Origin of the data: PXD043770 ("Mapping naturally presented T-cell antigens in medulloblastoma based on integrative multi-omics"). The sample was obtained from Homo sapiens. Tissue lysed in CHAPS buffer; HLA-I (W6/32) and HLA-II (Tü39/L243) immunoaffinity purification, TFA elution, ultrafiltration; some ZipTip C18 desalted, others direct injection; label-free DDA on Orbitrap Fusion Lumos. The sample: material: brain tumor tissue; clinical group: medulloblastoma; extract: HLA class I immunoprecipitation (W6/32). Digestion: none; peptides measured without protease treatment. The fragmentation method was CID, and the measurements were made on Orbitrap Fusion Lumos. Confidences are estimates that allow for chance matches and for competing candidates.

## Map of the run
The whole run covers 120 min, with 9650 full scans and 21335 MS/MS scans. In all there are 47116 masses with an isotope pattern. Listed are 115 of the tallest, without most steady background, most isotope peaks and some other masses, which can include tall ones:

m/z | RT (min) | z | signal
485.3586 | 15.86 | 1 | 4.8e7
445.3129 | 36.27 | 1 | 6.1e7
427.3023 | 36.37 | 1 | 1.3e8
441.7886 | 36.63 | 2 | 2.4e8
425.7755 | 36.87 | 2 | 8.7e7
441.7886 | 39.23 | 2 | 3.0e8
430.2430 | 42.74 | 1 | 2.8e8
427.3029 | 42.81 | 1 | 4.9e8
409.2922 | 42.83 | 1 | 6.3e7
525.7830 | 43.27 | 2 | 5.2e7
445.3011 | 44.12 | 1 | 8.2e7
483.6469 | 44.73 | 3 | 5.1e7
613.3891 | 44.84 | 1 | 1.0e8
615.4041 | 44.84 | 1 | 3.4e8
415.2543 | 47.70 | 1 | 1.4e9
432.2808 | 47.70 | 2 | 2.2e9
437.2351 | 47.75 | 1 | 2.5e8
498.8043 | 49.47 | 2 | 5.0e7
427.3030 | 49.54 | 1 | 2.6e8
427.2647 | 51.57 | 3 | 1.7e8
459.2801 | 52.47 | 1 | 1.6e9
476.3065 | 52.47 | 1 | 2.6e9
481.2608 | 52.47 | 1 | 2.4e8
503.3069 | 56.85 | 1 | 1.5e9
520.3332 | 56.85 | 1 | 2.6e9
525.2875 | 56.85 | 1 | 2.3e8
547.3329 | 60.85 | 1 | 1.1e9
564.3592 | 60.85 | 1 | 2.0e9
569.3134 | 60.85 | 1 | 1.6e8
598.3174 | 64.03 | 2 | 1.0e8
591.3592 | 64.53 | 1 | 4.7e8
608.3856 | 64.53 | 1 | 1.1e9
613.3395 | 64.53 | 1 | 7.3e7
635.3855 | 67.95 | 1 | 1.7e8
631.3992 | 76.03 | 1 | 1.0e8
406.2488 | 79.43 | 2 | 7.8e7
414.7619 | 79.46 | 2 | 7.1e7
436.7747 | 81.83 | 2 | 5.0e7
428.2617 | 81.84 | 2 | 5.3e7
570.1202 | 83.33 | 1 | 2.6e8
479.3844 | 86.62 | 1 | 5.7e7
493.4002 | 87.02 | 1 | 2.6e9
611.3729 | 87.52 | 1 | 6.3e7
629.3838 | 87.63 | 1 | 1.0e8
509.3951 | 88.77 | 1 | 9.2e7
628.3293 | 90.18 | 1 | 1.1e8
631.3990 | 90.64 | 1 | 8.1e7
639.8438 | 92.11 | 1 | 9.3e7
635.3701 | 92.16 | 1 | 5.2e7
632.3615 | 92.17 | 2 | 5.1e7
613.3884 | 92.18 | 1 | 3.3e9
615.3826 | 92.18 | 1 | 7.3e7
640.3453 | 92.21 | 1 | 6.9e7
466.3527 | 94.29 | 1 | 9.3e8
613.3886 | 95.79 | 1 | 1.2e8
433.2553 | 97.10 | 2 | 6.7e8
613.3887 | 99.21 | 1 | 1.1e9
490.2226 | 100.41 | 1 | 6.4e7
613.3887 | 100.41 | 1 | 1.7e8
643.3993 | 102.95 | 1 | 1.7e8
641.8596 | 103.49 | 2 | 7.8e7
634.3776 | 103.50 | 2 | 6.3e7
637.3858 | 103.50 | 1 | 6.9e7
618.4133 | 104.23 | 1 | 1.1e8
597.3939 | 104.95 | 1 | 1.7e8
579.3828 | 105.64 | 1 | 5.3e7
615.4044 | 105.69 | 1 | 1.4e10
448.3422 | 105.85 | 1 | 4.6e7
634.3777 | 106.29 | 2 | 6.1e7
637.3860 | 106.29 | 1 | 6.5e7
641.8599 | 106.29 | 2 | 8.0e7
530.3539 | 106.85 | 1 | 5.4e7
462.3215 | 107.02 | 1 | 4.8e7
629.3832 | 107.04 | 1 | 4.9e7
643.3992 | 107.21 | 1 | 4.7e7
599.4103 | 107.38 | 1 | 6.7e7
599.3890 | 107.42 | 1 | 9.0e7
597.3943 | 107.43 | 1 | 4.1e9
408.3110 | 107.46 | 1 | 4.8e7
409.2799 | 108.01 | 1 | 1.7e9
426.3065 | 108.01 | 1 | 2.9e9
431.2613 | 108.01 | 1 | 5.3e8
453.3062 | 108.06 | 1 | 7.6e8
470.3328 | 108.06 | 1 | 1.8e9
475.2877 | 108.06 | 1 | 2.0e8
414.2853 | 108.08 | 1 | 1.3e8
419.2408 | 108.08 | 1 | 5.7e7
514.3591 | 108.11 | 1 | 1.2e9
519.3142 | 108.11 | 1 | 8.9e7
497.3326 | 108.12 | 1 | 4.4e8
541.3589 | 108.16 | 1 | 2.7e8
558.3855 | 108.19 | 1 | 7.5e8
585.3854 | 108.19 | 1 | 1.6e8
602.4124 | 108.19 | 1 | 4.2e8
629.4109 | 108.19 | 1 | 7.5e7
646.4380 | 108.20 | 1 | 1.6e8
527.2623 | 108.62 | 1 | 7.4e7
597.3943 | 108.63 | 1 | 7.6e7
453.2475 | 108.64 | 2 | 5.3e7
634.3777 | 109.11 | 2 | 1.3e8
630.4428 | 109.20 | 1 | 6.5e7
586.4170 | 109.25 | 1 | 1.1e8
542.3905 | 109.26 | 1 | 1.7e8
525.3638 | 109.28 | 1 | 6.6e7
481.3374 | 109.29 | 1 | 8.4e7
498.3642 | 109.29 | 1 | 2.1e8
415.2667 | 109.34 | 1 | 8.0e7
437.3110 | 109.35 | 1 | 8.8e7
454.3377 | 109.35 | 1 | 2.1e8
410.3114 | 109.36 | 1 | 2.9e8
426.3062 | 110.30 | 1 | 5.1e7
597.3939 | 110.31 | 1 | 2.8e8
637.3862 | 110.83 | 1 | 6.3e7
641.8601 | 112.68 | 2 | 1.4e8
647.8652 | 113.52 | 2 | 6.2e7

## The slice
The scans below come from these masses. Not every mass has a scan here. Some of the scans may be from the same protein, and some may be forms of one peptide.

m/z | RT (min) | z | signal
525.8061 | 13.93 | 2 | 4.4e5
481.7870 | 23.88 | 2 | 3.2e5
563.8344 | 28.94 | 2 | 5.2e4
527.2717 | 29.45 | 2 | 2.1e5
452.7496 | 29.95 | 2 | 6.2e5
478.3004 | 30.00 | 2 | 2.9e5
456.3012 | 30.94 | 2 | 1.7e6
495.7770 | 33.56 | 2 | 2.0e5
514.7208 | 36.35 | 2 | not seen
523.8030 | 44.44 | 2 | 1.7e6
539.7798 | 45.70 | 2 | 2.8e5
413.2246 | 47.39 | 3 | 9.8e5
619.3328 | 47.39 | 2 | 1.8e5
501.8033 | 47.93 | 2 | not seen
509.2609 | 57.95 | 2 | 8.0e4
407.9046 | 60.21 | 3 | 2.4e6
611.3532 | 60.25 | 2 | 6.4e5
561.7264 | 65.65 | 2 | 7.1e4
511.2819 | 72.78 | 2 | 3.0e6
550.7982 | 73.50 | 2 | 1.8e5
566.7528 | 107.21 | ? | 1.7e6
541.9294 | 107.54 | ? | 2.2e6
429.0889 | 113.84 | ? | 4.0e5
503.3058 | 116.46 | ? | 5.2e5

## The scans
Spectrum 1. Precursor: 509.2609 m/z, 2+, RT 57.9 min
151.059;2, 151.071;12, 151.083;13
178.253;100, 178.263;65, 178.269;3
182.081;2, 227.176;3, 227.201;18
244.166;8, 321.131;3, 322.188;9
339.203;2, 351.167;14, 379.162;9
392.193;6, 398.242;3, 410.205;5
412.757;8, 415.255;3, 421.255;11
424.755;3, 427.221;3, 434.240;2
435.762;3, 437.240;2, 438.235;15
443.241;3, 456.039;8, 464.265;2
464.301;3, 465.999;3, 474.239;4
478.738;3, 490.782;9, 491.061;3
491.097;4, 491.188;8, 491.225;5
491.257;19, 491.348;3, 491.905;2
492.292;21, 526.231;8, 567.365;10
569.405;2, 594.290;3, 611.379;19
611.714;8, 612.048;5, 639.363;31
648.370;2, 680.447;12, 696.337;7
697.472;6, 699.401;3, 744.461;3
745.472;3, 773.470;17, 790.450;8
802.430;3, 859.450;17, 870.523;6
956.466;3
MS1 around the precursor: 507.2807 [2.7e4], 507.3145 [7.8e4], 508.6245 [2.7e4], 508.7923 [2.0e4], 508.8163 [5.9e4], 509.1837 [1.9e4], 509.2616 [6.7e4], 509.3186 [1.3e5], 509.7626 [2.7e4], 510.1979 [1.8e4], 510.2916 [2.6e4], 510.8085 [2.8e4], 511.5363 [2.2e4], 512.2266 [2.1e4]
Putative peptide: ASGYFAVFR
Assignment confidence: 99%
Matched peaks: {"322.188": "y(2)", "351.167": "a(4)", "379.162": "b(4)", "421.255": "y(3)", "492.292": "y(4)", "526.231": "b(5)", "639.363": "y(5)", "696.337": "b(7)", "802.430": "y(6)", "859.450": "y(7)"}

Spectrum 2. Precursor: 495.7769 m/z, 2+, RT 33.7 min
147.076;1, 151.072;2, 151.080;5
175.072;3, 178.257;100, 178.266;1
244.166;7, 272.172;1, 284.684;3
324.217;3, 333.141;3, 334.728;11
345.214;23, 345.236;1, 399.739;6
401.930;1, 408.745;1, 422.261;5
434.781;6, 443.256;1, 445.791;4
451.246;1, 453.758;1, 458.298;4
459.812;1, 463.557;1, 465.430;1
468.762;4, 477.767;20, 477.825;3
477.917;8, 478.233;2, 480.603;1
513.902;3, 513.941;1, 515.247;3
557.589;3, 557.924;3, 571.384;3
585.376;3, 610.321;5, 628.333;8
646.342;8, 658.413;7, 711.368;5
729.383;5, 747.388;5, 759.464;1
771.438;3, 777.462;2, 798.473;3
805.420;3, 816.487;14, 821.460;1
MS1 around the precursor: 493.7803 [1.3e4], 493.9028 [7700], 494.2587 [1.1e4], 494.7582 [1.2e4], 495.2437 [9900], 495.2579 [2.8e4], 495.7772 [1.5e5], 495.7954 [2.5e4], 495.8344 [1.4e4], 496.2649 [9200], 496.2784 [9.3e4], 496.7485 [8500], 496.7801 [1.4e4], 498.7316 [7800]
Putative peptide: SSGTSLLTPK
Assignment confidence: 99%
Matched peaks: {"147.076": "a(2)", "175.072": "b(2)", "244.166": "y(2)", "333.141": "b(4)", "345.214": "y(3)", "399.739": "y(8)-H2O²⁺", "408.745": "y(8)²⁺", "443.256": "y(9)-H2O²⁺", "458.298": "y(4)", "515.247": "b(6)-H2O", "571.384": "y(5)", "628.333": "b(7)-H2O", "646.342": "b(7)", "658.413": "y(6)", "729.383": "b(8)-H2O", "747.388": "b(8)", "759.464": "y(7)", "798.473": "y(8)-H2O", "816.487": "y(8)"}

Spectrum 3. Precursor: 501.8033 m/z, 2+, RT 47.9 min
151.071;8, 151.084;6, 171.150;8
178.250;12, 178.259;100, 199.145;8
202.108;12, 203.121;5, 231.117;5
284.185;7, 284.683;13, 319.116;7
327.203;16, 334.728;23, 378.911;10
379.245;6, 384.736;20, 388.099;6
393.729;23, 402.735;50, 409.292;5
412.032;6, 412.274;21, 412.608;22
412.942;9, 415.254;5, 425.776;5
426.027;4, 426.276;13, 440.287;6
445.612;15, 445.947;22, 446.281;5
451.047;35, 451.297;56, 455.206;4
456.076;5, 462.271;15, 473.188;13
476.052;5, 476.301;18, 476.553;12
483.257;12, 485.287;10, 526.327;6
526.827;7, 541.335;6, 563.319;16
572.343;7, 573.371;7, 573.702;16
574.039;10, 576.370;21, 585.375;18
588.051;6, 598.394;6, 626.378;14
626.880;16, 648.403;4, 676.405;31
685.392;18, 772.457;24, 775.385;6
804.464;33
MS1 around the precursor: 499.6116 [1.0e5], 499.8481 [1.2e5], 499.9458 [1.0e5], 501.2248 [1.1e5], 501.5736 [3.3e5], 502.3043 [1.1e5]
Putative peptide: VVQITPAFK
Assignment confidence: 99%
Matched peaks: {"171.150": "a(2)", "199.145": "b(2)", "327.203": "b(3)", "393.729": "y(7)-H2O²⁺", "402.735": "y(7)²⁺", "440.287": "b(4)", "462.271": "y(4)", "541.335": "b(5)", "563.319": "y(5)", "676.405": "y(6)", "804.464": "y(7)"}

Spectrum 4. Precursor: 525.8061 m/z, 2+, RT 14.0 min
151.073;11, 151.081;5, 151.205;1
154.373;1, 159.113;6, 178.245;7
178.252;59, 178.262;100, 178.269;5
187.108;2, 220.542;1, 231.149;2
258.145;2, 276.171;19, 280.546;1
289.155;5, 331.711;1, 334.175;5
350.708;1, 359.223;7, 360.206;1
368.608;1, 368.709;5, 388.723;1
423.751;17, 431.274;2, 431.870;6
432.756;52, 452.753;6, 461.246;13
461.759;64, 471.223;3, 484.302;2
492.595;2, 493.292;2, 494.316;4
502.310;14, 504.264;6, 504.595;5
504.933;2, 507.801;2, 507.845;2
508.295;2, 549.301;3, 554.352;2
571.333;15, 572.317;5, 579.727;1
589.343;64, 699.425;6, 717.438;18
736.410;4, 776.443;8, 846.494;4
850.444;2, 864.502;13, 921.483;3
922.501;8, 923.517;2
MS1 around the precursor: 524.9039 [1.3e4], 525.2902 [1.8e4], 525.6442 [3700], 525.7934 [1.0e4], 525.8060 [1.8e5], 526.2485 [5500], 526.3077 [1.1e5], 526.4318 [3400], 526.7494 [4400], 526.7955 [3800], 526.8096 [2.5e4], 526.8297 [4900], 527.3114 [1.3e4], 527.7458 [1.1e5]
Putative peptide: SVFKSARQK
Assignment confidence: 99%
Matched peaks: {"159.113": "a(2)", "187.108": "b(2)", "258.145": "y(2)-NH3", "276.171": "int(FK)", "334.175": "b(3)", "350.708": "y(6)-NH3²⁺", "359.223": "y(6)²⁺", "388.723": "b(7)²⁺", "423.751": "y(7)-H2O²⁺", "431.274": "y(3)", "432.756": "y(7)²⁺", "452.753": "b(8)²⁺", "484.302": "y(4)-H2O", "502.310": "y(4)", "549.301": "b(5)", "571.333": "y(5)-H2O", "572.317": "y(5)-NH3", "589.343": "y(5)", "699.425": "y(6)-H2O", "717.438": "y(6)", "776.443": "b(7)", "846.494": "y(7)-H2O", "864.502": "y(7)"}

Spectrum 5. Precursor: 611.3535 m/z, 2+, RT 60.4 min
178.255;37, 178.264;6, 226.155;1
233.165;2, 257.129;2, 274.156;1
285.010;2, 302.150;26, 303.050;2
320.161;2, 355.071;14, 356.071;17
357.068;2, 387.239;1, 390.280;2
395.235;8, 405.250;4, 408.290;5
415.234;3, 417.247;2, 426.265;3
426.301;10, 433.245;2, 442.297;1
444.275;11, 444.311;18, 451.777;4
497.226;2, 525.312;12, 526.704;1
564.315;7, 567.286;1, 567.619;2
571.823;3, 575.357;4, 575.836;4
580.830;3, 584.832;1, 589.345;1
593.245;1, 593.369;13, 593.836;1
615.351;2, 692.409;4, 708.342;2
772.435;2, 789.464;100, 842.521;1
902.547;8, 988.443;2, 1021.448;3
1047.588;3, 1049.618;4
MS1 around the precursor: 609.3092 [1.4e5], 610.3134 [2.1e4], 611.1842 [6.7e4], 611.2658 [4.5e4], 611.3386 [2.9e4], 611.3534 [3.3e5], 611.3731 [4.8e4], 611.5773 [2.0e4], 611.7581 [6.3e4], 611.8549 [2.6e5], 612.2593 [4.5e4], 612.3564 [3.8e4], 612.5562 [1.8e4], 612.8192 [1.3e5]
Putative peptide: ATFLPKFLER
Assignment confidence: 99%
Matched peaks: {"226.155": "int(PK)", "302.150": "b(3)-H2O", "320.161": "b(3)", "395.235": "y(6)²⁺", "405.250": "a(4)", "415.234": "b(4)-H2O", "417.247": "y(3)", "433.245": "b(4)", "451.777": "y(7)²⁺", "525.312": "y(8)²⁺", "564.315": "y(4)", "575.836": "y(9)²⁺", "615.351": "int(PKFLE)", "692.409": "y(5)", "772.435": "y(6)-NH3", "789.464": "y(6)", "902.547": "y(7)", "1047.588": "b(9)", "1049.618": "y(8)"}

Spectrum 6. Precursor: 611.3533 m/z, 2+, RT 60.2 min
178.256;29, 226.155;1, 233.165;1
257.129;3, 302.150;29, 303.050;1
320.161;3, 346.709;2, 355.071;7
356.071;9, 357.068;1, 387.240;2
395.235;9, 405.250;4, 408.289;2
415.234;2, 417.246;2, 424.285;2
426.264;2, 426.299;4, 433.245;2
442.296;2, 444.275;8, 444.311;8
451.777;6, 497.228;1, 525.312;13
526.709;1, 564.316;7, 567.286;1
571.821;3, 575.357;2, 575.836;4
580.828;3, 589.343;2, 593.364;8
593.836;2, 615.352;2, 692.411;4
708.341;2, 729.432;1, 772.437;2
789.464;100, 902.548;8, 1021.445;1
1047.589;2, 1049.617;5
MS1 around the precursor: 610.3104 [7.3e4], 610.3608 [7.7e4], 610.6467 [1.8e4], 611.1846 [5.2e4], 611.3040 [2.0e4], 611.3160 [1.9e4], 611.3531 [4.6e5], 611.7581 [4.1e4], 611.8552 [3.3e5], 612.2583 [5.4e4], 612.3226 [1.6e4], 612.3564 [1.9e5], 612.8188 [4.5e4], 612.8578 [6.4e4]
The same precursor as scan 5 and at about the same time. Recurring here: scan 5's y(5), y(6), y(6)²⁺, y(7), y(7)²⁺, y(8), y(8)²⁺ and y(9)²⁺.
Putative peptide: ATFLPKFLER
Assignment confidence: 99%
Matched peaks: {"226.155": "int(PK)", "302.150": "b(3)-H2O", "320.161": "b(3)", "346.709": "y(5)²⁺", "395.235": "y(6)²⁺", "405.250": "a(4)", "415.234": "b(4)-H2O", "417.246": "y(3)", "433.245": "b(4)", "451.777": "y(7)²⁺", "525.312": "y(8)²⁺", "564.316": "y(4)", "575.836": "y(9)²⁺", "615.352": "int(PKFLE)", "692.411": "y(5)", "772.437": "y(6)-NH3", "789.464": "y(6)", "902.548": "y(7)", "1047.589": "b(9)", "1049.617": "y(8)"}

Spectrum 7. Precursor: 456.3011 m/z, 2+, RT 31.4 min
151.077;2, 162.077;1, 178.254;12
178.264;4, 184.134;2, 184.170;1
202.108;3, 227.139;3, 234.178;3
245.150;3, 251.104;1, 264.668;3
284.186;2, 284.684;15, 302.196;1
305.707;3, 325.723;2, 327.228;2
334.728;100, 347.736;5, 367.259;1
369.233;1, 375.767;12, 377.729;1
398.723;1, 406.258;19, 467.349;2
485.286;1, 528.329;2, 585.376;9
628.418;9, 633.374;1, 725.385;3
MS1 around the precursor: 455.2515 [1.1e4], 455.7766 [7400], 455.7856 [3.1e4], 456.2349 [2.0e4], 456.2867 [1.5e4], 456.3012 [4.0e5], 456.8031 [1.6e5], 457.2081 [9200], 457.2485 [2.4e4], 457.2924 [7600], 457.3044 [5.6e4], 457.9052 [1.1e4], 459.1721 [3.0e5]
Putative peptide: no peptide assigned

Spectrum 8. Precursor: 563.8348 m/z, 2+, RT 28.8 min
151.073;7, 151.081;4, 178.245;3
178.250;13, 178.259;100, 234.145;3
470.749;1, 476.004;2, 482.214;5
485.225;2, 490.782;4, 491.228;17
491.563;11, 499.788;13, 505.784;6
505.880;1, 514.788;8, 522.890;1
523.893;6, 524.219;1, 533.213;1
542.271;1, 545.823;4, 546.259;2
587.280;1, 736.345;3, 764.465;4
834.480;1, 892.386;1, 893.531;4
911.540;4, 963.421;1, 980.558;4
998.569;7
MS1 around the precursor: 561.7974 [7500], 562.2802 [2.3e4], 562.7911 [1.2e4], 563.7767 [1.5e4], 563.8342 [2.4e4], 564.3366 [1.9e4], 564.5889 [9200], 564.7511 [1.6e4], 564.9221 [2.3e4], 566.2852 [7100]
Putative peptide: KSFAKAFISK
Assignment confidence: 99%
Matched peaks: {"234.145": "y(2)", "490.782": "b(9)²⁺", "499.788": "y(9)²⁺", "764.465": "y(7)", "893.531": "b(8)", "911.540": "y(8)", "980.558": "b(9)", "998.569": "y(9)"}

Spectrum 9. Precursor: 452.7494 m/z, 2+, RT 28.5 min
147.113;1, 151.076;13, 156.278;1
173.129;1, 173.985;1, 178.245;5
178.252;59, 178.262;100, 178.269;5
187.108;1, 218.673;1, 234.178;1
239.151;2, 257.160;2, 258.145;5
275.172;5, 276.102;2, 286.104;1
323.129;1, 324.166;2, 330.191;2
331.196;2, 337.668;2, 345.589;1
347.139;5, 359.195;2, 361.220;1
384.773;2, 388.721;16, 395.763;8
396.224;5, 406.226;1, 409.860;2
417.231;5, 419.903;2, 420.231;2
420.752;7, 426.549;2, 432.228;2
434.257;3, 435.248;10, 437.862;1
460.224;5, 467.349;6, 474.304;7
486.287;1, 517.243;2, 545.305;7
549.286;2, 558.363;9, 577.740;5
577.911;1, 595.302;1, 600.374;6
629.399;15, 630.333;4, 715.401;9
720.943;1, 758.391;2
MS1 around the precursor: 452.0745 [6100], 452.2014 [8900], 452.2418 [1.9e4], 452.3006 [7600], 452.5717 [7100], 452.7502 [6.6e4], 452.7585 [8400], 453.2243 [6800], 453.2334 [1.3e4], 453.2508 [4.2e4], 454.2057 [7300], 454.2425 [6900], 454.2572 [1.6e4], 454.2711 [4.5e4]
Putative peptide: AGM(+15.99)ALGIQK
Assignment confidence: 99%
Matched peaks: {"147.113": "y(1)", "257.160": "y(2)-H2O", "258.145": "y(2)-NH3", "275.172": "y(2)", "276.102": "b(3)", "347.139": "b(4)", "388.721": "y(7)²⁺", "396.224": "b(5)-CH4SO", "417.231": "y(8)²⁺", "420.752": "precursor-CH4SO²⁺", "432.228": "a(5)", "460.224": "b(5)", "517.243": "b(6)", "558.363": "y(5)", "629.399": "y(6)", "630.333": "b(7)", "758.391": "b(8)"}

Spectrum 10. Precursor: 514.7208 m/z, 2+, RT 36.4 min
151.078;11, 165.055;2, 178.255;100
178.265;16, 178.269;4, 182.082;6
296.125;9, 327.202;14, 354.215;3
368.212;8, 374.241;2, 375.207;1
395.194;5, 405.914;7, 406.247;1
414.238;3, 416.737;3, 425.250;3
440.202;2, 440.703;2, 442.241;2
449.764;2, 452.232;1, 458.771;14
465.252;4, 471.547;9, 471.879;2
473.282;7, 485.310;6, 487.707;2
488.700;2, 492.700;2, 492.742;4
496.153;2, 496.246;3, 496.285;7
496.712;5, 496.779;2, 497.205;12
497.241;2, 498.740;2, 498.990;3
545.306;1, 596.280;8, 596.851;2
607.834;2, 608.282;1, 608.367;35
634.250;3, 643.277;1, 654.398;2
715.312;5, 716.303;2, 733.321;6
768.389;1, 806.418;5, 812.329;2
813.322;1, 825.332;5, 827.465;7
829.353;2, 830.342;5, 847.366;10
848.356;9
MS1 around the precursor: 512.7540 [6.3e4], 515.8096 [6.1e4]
Putative peptide: EAANTM(+15.99)VNY
Assignment confidence: 90%
Matched peaks: {"182.082": "y(1)", "296.125": "y(2)", "395.194": "y(3)", "634.250": "b(6)", "643.277": "y(5)", "715.312": "b(7)-H2O", "733.321": "b(7)", "829.353": "b(8)-H2O", "830.342": "b(8)-NH3", "847.366": "b(8)"}

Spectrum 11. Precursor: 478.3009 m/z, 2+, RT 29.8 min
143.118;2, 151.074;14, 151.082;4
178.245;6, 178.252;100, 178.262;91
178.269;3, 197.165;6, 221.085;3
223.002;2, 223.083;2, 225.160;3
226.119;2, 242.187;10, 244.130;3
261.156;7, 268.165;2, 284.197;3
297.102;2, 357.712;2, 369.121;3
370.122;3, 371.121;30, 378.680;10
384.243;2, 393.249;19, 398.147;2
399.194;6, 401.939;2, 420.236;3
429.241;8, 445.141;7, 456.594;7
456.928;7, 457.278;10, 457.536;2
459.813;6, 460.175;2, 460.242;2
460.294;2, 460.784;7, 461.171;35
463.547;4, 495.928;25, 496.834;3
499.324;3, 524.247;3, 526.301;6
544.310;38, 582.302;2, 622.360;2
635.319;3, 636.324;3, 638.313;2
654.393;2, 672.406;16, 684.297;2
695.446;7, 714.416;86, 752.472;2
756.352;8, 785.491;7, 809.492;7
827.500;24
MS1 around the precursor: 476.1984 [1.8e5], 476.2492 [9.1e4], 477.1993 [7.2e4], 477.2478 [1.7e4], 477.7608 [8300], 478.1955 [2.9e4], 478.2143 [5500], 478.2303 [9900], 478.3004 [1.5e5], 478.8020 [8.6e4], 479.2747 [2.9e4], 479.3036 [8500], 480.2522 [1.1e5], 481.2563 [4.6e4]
Putative peptide: GLLKSPVNK
Assignment confidence: 99%
Matched peaks: {"143.118": "a(2)", "244.130": "y(2)-NH3", "261.156": "y(2)", "284.197": "b(3)", "384.243": "y(7)-H2O²⁺", "393.249": "y(7)²⁺", "457.278": "y(4)", "499.324": "b(5)", "526.301": "y(5)-H2O", "544.310": "y(5)", "654.393": "y(6)-H2O", "672.406": "y(6)", "695.446": "b(7)", "785.491": "y(7)", "809.492": "b(8)"}

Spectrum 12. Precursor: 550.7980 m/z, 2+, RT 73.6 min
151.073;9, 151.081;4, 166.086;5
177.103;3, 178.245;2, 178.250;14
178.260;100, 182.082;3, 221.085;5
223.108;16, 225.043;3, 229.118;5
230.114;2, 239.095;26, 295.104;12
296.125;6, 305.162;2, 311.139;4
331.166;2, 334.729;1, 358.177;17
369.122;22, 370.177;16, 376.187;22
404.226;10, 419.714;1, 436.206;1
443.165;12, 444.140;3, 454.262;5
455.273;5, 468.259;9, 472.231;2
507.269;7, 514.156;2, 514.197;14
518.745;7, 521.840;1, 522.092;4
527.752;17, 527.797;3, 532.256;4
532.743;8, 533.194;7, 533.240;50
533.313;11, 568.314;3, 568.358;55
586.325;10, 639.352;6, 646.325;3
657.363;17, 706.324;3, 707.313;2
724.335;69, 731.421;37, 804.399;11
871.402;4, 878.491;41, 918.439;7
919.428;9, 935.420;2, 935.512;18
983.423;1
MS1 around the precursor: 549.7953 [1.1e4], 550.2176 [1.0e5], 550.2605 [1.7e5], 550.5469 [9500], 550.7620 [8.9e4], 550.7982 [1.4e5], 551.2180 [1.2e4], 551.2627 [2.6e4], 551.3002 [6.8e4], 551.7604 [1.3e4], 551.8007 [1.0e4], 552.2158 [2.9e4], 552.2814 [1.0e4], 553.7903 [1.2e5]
Putative peptide: ARNLIYFGF
Assignment confidence: 99%
Matched peaks: {"166.086": "y(1)", "223.108": "y(2)", "370.177": "y(3)", "455.273": "b(4)", "468.259": "b(8)²⁺", "533.240": "y(4)", "568.358": "b(5)", "646.325": "y(5)", "731.421": "b(6)", "878.491": "b(7)", "935.512": "b(8)"}
Probable co-eluting peptide: EVFPLAM(+15.99)NY (2+, m/z 550.26): y(1) 182.082, b(2) 229.118, y(2) 296.125, b(3) 376.187, y(4) 514.197, b(5) 586.325, b(6) 657.363, y(6) 724.335, b(7) 804.399, y(7) 871.402, b(8) 918.439

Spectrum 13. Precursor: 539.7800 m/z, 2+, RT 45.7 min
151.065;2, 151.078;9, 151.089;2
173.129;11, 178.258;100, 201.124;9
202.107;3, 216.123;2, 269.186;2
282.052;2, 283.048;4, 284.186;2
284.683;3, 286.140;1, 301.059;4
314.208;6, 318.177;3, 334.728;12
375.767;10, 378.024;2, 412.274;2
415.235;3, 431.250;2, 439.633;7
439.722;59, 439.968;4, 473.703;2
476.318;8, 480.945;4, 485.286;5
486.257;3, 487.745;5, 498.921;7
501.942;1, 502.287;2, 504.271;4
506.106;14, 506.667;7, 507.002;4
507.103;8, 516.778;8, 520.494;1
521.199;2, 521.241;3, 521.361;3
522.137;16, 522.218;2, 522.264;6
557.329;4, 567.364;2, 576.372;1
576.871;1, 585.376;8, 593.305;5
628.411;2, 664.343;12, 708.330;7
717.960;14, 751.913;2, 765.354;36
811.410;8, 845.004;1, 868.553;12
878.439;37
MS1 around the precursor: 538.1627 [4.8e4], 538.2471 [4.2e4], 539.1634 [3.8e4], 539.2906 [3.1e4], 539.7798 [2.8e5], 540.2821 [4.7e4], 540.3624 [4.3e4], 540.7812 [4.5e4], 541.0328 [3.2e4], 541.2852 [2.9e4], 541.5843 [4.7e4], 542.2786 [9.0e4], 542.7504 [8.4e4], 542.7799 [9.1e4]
Putative peptide: SIIGDFQNGK
Assignment confidence: 99%
Matched peaks: {"173.129": "a(2)", "201.124": "b(2)", "286.140": "int(IGD)", "314.208": "b(3)", "318.177": "y(3)", "439.722": "y(8)²⁺", "486.257": "b(5)", "593.305": "y(5)", "708.330": "y(6)", "765.354": "y(7)", "878.439": "y(8)"}

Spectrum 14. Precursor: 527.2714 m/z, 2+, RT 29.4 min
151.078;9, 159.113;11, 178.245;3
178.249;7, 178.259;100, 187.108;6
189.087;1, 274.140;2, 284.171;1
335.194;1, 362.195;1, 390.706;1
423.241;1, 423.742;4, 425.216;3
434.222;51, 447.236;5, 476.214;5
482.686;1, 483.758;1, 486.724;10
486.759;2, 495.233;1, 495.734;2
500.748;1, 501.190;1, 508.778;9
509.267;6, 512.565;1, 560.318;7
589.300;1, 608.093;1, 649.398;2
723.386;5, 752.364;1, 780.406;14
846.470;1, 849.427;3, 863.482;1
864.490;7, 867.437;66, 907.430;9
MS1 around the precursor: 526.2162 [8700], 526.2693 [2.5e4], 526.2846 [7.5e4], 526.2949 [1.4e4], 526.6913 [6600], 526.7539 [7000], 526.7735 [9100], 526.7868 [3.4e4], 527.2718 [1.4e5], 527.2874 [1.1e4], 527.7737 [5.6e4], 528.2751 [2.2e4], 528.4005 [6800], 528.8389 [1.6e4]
Putative peptide: SVSGYIYHK
Assignment confidence: 99%
Matched peaks: {"159.113": "a(2)", "187.108": "b(2)", "274.140": "b(3)", "284.171": "y(2)", "362.195": "y(5)²⁺", "390.706": "y(6)²⁺", "425.216": "y(7)-H2O²⁺", "434.222": "y(7)²⁺", "447.236": "y(3)", "476.214": "b(5)-H2O", "483.758": "y(8)²⁺", "560.318": "y(4)", "589.300": "b(6)-H2O", "723.386": "y(5)", "752.364": "b(7)-H2O", "780.406": "y(6)", "849.427": "y(7)-H2O", "867.437": "y(7)", "907.430": "b(8)"}

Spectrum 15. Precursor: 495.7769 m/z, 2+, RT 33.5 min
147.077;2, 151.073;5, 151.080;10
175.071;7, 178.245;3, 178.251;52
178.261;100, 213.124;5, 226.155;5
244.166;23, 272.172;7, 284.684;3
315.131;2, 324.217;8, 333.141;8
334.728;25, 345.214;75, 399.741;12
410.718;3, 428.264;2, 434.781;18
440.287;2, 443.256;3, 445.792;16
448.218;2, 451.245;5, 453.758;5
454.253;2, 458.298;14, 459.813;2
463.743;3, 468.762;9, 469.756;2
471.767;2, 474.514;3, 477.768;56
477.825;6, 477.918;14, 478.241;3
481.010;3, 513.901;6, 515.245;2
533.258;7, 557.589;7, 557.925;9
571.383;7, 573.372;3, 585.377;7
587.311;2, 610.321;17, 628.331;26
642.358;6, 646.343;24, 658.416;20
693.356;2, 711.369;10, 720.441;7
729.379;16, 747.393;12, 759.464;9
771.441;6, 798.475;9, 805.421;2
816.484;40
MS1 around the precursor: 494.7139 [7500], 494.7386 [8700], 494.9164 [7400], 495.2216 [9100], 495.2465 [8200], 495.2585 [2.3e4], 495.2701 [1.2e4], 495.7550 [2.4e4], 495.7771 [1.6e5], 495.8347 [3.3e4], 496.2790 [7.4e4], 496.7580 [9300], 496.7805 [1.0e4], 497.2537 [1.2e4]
The same precursor as scan 2 and at about the same time. Recurring here: scan 2's b(8), y(2), y(3), y(4), y(5), y(6), y(7) and y(8).
Putative peptide: SSGTSLLTPK
Assignment confidence: 99%
Matched peaks: {"147.077": "a(2)", "175.071": "b(2)", "226.155": "y(2)-H2O", "244.166": "y(2)", "315.131": "b(4)-H2O", "333.141": "b(4)", "345.214": "y(3)", "399.741": "y(8)-H2O²⁺", "440.287": "y(4)-H2O", "443.256": "y(9)-H2O²⁺", "458.298": "y(4)", "515.245": "b(6)-H2O", "533.258": "b(6)", "571.383": "y(5)", "628.331": "b(7)-H2O", "646.343": "b(7)", "658.416": "y(6)", "729.379": "b(8)-H2O", "747.393": "b(8)", "759.464": "y(7)", "798.475": "y(8)-H2O", "816.484": "y(8)"}

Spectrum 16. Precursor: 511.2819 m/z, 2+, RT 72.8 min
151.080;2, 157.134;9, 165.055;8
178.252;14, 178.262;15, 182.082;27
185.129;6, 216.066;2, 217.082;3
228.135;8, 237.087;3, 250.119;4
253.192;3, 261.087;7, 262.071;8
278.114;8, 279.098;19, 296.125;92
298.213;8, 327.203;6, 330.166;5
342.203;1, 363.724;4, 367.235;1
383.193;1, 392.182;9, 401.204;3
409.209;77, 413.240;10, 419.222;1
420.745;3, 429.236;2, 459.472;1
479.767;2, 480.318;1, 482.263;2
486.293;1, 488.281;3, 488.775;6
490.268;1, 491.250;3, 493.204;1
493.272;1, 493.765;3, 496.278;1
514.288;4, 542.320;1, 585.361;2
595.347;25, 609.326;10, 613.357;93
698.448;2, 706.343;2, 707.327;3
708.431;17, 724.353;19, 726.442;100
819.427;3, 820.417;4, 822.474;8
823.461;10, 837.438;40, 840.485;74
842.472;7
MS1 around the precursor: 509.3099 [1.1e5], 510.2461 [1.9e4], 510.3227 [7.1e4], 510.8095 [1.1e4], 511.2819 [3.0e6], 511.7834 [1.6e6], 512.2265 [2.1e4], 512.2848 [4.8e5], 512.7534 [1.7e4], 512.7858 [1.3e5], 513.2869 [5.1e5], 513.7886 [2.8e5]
Putative peptide: AIIDTVINY
Assignment confidence: 99%
Matched peaks: {"157.134": "a(2)", "182.082": "y(1)", "185.129": "b(2)", "217.082": "int(DT)", "228.135": "int(IN)", "278.114": "y(2)-H2O", "279.098": "y(2)-NH3", "296.125": "y(2)", "298.213": "b(3)", "327.203": "int(VIN)", "330.166": "int(IDT)", "342.203": "int(IID)", "392.182": "y(3)-NH3", "409.209": "y(3)", "413.240": "b(4)", "429.236": "int(IDTV)", "486.293": "a(5)", "490.268": "y(4)-H2O", "491.250": "y(4)-NH3", "496.278": "b(5)-H2O", "514.288": "b(5)", "585.361": "a(6)", "595.347": "b(6)-H2O", "609.326": "y(5)", "613.357": "b(6)", "698.448": "a(7)", "706.343": "y(6)-H2O", "707.327": "y(6)-NH3", "708.431": "b(7)-H2O", "724.353": "y(6)", "726.442": "b(7)", "819.427": "y(7)-H2O", "820.417": "y(7)-NH3", "822.474": "b(8)-H2O", "823.461": "b(8)-NH3", "837.438": "y(7)", "840.485": "b(8)"}

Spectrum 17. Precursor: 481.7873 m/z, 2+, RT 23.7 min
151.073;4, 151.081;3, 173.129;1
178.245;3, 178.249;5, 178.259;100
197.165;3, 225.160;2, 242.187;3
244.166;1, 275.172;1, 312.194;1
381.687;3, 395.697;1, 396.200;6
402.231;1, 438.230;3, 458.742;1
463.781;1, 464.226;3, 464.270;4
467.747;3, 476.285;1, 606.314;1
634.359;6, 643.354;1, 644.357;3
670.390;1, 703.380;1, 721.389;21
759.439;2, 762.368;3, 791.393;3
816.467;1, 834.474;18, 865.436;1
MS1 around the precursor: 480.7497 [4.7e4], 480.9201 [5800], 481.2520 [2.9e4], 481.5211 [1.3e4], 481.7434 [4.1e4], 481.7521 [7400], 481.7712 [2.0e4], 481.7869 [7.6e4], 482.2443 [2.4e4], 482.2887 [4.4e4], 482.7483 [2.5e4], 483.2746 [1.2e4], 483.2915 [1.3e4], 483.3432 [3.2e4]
Putative peptide: KLSPVYAGK
Assignment confidence: 99%
Matched peaks: {"225.160": "b(2)-NH3", "242.187": "b(2)", "275.172": "y(3)", "312.194": "b(3)-NH3", "438.230": "y(4)", "634.359": "y(6)", "670.390": "b(6)-H2O", "703.380": "y(7)-H2O", "721.389": "y(7)", "759.439": "b(7)", "816.467": "b(8)", "834.474": "y(8)"}

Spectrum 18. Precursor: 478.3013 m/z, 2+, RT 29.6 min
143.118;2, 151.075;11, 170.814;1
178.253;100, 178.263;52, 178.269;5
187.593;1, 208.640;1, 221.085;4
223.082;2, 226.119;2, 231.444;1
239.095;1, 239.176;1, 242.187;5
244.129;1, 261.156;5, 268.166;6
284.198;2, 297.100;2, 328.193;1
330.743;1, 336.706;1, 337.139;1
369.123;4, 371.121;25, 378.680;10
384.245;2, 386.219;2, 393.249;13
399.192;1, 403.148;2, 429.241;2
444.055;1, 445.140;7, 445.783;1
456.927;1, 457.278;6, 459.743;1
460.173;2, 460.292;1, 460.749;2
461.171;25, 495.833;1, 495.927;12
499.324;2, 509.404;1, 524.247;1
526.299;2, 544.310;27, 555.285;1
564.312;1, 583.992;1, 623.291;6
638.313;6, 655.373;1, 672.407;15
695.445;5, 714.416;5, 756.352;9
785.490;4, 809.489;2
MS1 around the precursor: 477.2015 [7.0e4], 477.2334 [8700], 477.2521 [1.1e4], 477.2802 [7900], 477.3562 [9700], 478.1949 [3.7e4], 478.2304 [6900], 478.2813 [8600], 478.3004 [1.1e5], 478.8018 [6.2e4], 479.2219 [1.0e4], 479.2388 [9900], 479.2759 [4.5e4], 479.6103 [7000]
The same precursor as scan 11 and at about the same time. Shared peaks include scan 11's b(7), b(8), y(2), y(4), y(5), y(6), y(7) and y(7)²⁺.
Putative peptide: GLLKSPVNK
Assignment confidence: 99%
Matched peaks: {"143.118": "a(2)", "244.129": "y(2)-NH3", "261.156": "y(2)", "284.198": "b(3)", "328.193": "y(6)-NH3²⁺", "336.706": "y(6)²⁺", "384.245": "y(7)-H2O²⁺", "393.249": "y(7)²⁺", "457.278": "y(4)", "499.324": "b(5)", "526.299": "y(5)-H2O", "544.310": "y(5)", "655.373": "y(6)-NH3", "672.407": "y(6)", "695.445": "b(7)", "785.490": "y(7)", "809.489": "b(8)"}

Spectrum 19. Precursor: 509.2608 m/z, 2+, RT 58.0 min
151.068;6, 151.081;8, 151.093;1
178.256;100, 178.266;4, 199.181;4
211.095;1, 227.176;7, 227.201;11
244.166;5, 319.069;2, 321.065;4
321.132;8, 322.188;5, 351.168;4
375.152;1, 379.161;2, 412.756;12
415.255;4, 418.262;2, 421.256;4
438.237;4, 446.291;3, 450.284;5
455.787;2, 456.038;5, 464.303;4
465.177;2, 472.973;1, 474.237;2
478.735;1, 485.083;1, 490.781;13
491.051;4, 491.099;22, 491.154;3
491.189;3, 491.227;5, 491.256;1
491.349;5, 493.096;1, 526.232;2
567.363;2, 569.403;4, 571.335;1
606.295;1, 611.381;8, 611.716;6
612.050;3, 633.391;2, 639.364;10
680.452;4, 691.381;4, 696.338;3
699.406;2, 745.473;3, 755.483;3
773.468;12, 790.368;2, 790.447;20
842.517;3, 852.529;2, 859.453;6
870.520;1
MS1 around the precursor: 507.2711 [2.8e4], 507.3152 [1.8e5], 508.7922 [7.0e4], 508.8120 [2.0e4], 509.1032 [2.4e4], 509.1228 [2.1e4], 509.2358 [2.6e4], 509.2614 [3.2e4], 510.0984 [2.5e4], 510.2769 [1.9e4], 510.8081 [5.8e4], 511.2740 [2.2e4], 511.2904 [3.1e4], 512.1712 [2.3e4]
Same precursor as scan 1 and at about the same time. Recurring here: that scan's b(4), b(5), b(7), y(2), y(3), y(5) and y(7).
Putative peptide: ASGYFAVFR
Assignment confidence: 90%
Matched peaks: {"322.188": "y(2)", "351.168": "a(4)", "379.161": "b(4)", "421.256": "y(3)", "526.232": "b(5)", "639.364": "y(5)", "696.338": "b(7)", "859.453": "y(7)"}

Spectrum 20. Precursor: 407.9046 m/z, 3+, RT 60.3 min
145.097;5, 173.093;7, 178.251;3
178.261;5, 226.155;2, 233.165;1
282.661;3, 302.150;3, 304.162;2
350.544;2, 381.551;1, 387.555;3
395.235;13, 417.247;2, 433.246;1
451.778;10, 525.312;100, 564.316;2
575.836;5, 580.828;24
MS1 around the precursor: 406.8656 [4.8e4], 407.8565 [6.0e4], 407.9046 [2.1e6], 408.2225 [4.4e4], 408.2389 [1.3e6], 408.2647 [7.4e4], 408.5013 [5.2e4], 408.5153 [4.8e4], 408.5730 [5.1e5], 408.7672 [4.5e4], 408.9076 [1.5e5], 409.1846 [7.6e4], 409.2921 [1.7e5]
Same neutral mass as scan 6, in a different charge state and at about the same time. The peaks in common include scan 6's b(4), y(3), y(4), y(6)²⁺, y(7)²⁺, y(8)²⁺ and y(9)²⁺.
Putative peptide: ATFLPKFLER
Assignment confidence: 99%
Matched peaks: {"145.097": "a(2)", "173.093": "b(2)", "226.155": "int(PK)", "282.661": "y(4)²⁺", "302.150": "b(3)-H2O", "304.162": "y(2)", "350.544": "y(8)³⁺", "395.235": "y(6)²⁺", "417.247": "y(3)", "433.246": "b(4)", "451.778": "y(7)²⁺", "525.312": "y(8)²⁺", "564.316": "y(4)", "575.836": "y(9)²⁺"}

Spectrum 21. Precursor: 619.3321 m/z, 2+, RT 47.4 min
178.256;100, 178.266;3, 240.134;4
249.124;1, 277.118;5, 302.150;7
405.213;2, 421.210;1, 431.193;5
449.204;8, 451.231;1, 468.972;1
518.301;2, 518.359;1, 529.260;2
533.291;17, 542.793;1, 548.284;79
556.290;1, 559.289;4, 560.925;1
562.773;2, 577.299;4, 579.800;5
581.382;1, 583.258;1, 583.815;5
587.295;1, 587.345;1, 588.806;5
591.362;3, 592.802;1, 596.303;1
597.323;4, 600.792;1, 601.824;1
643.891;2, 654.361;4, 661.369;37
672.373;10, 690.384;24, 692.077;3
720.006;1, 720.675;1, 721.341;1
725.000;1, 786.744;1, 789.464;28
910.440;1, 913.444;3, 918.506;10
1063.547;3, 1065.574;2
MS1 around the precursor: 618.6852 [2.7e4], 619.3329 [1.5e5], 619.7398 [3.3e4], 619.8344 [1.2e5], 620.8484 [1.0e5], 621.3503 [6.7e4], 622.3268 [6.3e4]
Putative peptide: ATFEKIPFER
Assignment confidence: 99%
Matched peaks: {"249.124": "int(TF)", "277.118": "int(FE)", "302.150": "b(3)-H2O", "405.213": "int(FEK)", "421.210": "a(4)", "431.193": "b(4)-H2O", "449.204": "b(4)", "451.231": "y(3)", "518.301": "int(FEKI)", "533.291": "y(8)²⁺", "548.284": "y(4)", "559.289": "b(5)-H2O", "577.299": "b(5)", "583.815": "y(9)²⁺", "661.369": "y(5)", "672.373": "b(6)-H2O", "690.384": "b(6)", "789.464": "y(6)", "918.506": "y(7)", "1063.547": "b(9)", "1065.574": "y(8)"}

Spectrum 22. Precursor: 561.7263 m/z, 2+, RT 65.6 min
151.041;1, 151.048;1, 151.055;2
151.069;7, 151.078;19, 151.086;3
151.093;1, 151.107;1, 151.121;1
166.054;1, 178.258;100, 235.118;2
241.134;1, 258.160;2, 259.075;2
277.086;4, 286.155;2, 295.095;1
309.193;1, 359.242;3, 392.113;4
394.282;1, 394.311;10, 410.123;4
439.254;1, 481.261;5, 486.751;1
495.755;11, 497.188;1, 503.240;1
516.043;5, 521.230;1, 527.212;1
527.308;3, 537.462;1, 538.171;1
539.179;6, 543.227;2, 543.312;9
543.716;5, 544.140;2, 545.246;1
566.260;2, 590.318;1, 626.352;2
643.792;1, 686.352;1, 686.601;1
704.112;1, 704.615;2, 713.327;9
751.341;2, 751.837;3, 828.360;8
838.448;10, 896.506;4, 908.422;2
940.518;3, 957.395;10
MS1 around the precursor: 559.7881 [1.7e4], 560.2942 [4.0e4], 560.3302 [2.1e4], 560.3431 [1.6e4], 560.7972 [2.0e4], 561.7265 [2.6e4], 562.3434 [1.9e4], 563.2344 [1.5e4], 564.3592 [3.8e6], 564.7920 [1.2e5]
Putative peptide: FPASYFDEM(+15.99)
Assignment confidence: 99%
Matched peaks: {"166.054": "y(1)", "277.086": "y(2)-H2O", "295.095": "y(2)", "392.113": "y(3)-H2O", "410.123": "y(3)", "539.179": "y(4)-H2O", "566.260": "b(5)", "713.327": "b(6)", "828.360": "b(7)", "957.395": "b(8)"}

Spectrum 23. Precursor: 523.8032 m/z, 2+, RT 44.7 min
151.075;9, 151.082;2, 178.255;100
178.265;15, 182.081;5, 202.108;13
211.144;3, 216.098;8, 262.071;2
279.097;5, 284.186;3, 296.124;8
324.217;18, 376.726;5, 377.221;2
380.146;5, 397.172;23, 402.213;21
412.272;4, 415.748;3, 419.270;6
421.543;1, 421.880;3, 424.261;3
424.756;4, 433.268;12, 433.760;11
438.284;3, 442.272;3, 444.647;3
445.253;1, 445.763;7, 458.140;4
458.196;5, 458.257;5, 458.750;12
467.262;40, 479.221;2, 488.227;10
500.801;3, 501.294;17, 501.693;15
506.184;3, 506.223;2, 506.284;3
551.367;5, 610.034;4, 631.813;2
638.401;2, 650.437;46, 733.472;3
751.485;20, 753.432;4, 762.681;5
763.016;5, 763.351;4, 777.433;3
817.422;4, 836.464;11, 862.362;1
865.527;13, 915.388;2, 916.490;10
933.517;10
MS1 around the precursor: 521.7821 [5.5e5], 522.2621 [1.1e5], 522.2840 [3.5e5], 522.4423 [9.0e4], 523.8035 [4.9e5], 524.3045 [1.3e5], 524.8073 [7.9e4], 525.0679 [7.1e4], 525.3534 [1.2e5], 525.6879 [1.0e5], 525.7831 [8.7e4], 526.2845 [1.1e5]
Putative peptide: IPARIVTNY
Assignment confidence: 99%
Matched peaks: {"182.081": "y(1)", "211.144": "b(2)", "216.098": "int(TN)", "279.097": "y(2)-NH3", "296.124": "y(2)", "380.146": "y(3)-NH3", "397.172": "y(3)", "424.261": "b(8)-H2O²⁺", "424.756": "b(8)-NH3²⁺", "433.268": "b(8)²⁺", "438.284": "b(4)", "458.257": "y(8)-H2O²⁺", "458.750": "y(8)-NH3²⁺", "467.262": "y(8)²⁺", "551.367": "b(5)", "638.401": "int(PARIVT)", "650.437": "b(6)", "733.472": "b(7)-H2O", "751.485": "b(7)", "836.464": "y(7)", "865.527": "b(8)", "916.490": "y(8)-NH3", "933.517": "y(8)"}

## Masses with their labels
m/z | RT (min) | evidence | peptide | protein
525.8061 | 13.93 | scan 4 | SVFKSARQK | SMARCA2
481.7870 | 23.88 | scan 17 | KLSPVYAGK | VWF
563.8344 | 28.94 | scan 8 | KSFAKAFISK | VWF
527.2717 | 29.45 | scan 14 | SVSGYIYHK | UPF1
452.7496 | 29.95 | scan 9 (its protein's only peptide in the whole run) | AGM(+15.99)ALGIQK | YIF1A (rests on one peptide)
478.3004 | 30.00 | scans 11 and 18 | GLLKSPVNK | ASTN2
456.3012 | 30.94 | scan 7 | unknown | -
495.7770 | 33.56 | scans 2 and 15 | SSGTSLLTPK | CDKN2AIP
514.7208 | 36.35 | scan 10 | EAANTM(+15.99)VNY | PTBP1
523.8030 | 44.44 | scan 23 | IPARIVTNY | F13A1
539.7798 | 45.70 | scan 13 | SIIGDFQNGK | VWF
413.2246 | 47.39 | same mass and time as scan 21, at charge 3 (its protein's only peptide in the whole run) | ATFEKIPFER | FAR2 (rests on one peptide)
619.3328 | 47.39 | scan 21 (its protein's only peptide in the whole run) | ATFEKIPFER | FAR2 (rests on one peptide)
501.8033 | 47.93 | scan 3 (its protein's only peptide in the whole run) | VVQITPAFK | MAB21L1 (or a close relative) (rests on one peptide)
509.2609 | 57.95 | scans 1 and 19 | ASGYFAVFR | TMEM131
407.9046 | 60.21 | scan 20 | ATFLPKFLER | SLCO2B1
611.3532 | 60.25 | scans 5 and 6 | ATFLPKFLER | SLCO2B1
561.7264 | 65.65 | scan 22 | FPASYFDEM(+15.99) | VWF
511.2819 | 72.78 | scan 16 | AIIDTVINY | SMARCA2
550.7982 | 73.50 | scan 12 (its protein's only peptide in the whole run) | ARNLIYFGF | ITPR2 (or a close relative) (rests on one peptide)
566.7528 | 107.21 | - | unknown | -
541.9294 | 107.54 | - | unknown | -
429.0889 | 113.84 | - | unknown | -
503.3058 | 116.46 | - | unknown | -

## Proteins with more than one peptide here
- Scans 4 and 16: 2 peptides of SWI/SNF-related matrix-associated actin-dependent regulator of chromatin subfamily A member 2 (SMARCA2, P51531). These scans cover residues 1389-1397 and 1497-1505 of its 1590 residues.
- Scans 8, 13, 17 and 22: 4 peptides of von Willebrand factor (VWF, P04275). These scans cover residues 71-80, 511-519 and 1702-1720 of its 2813 residues.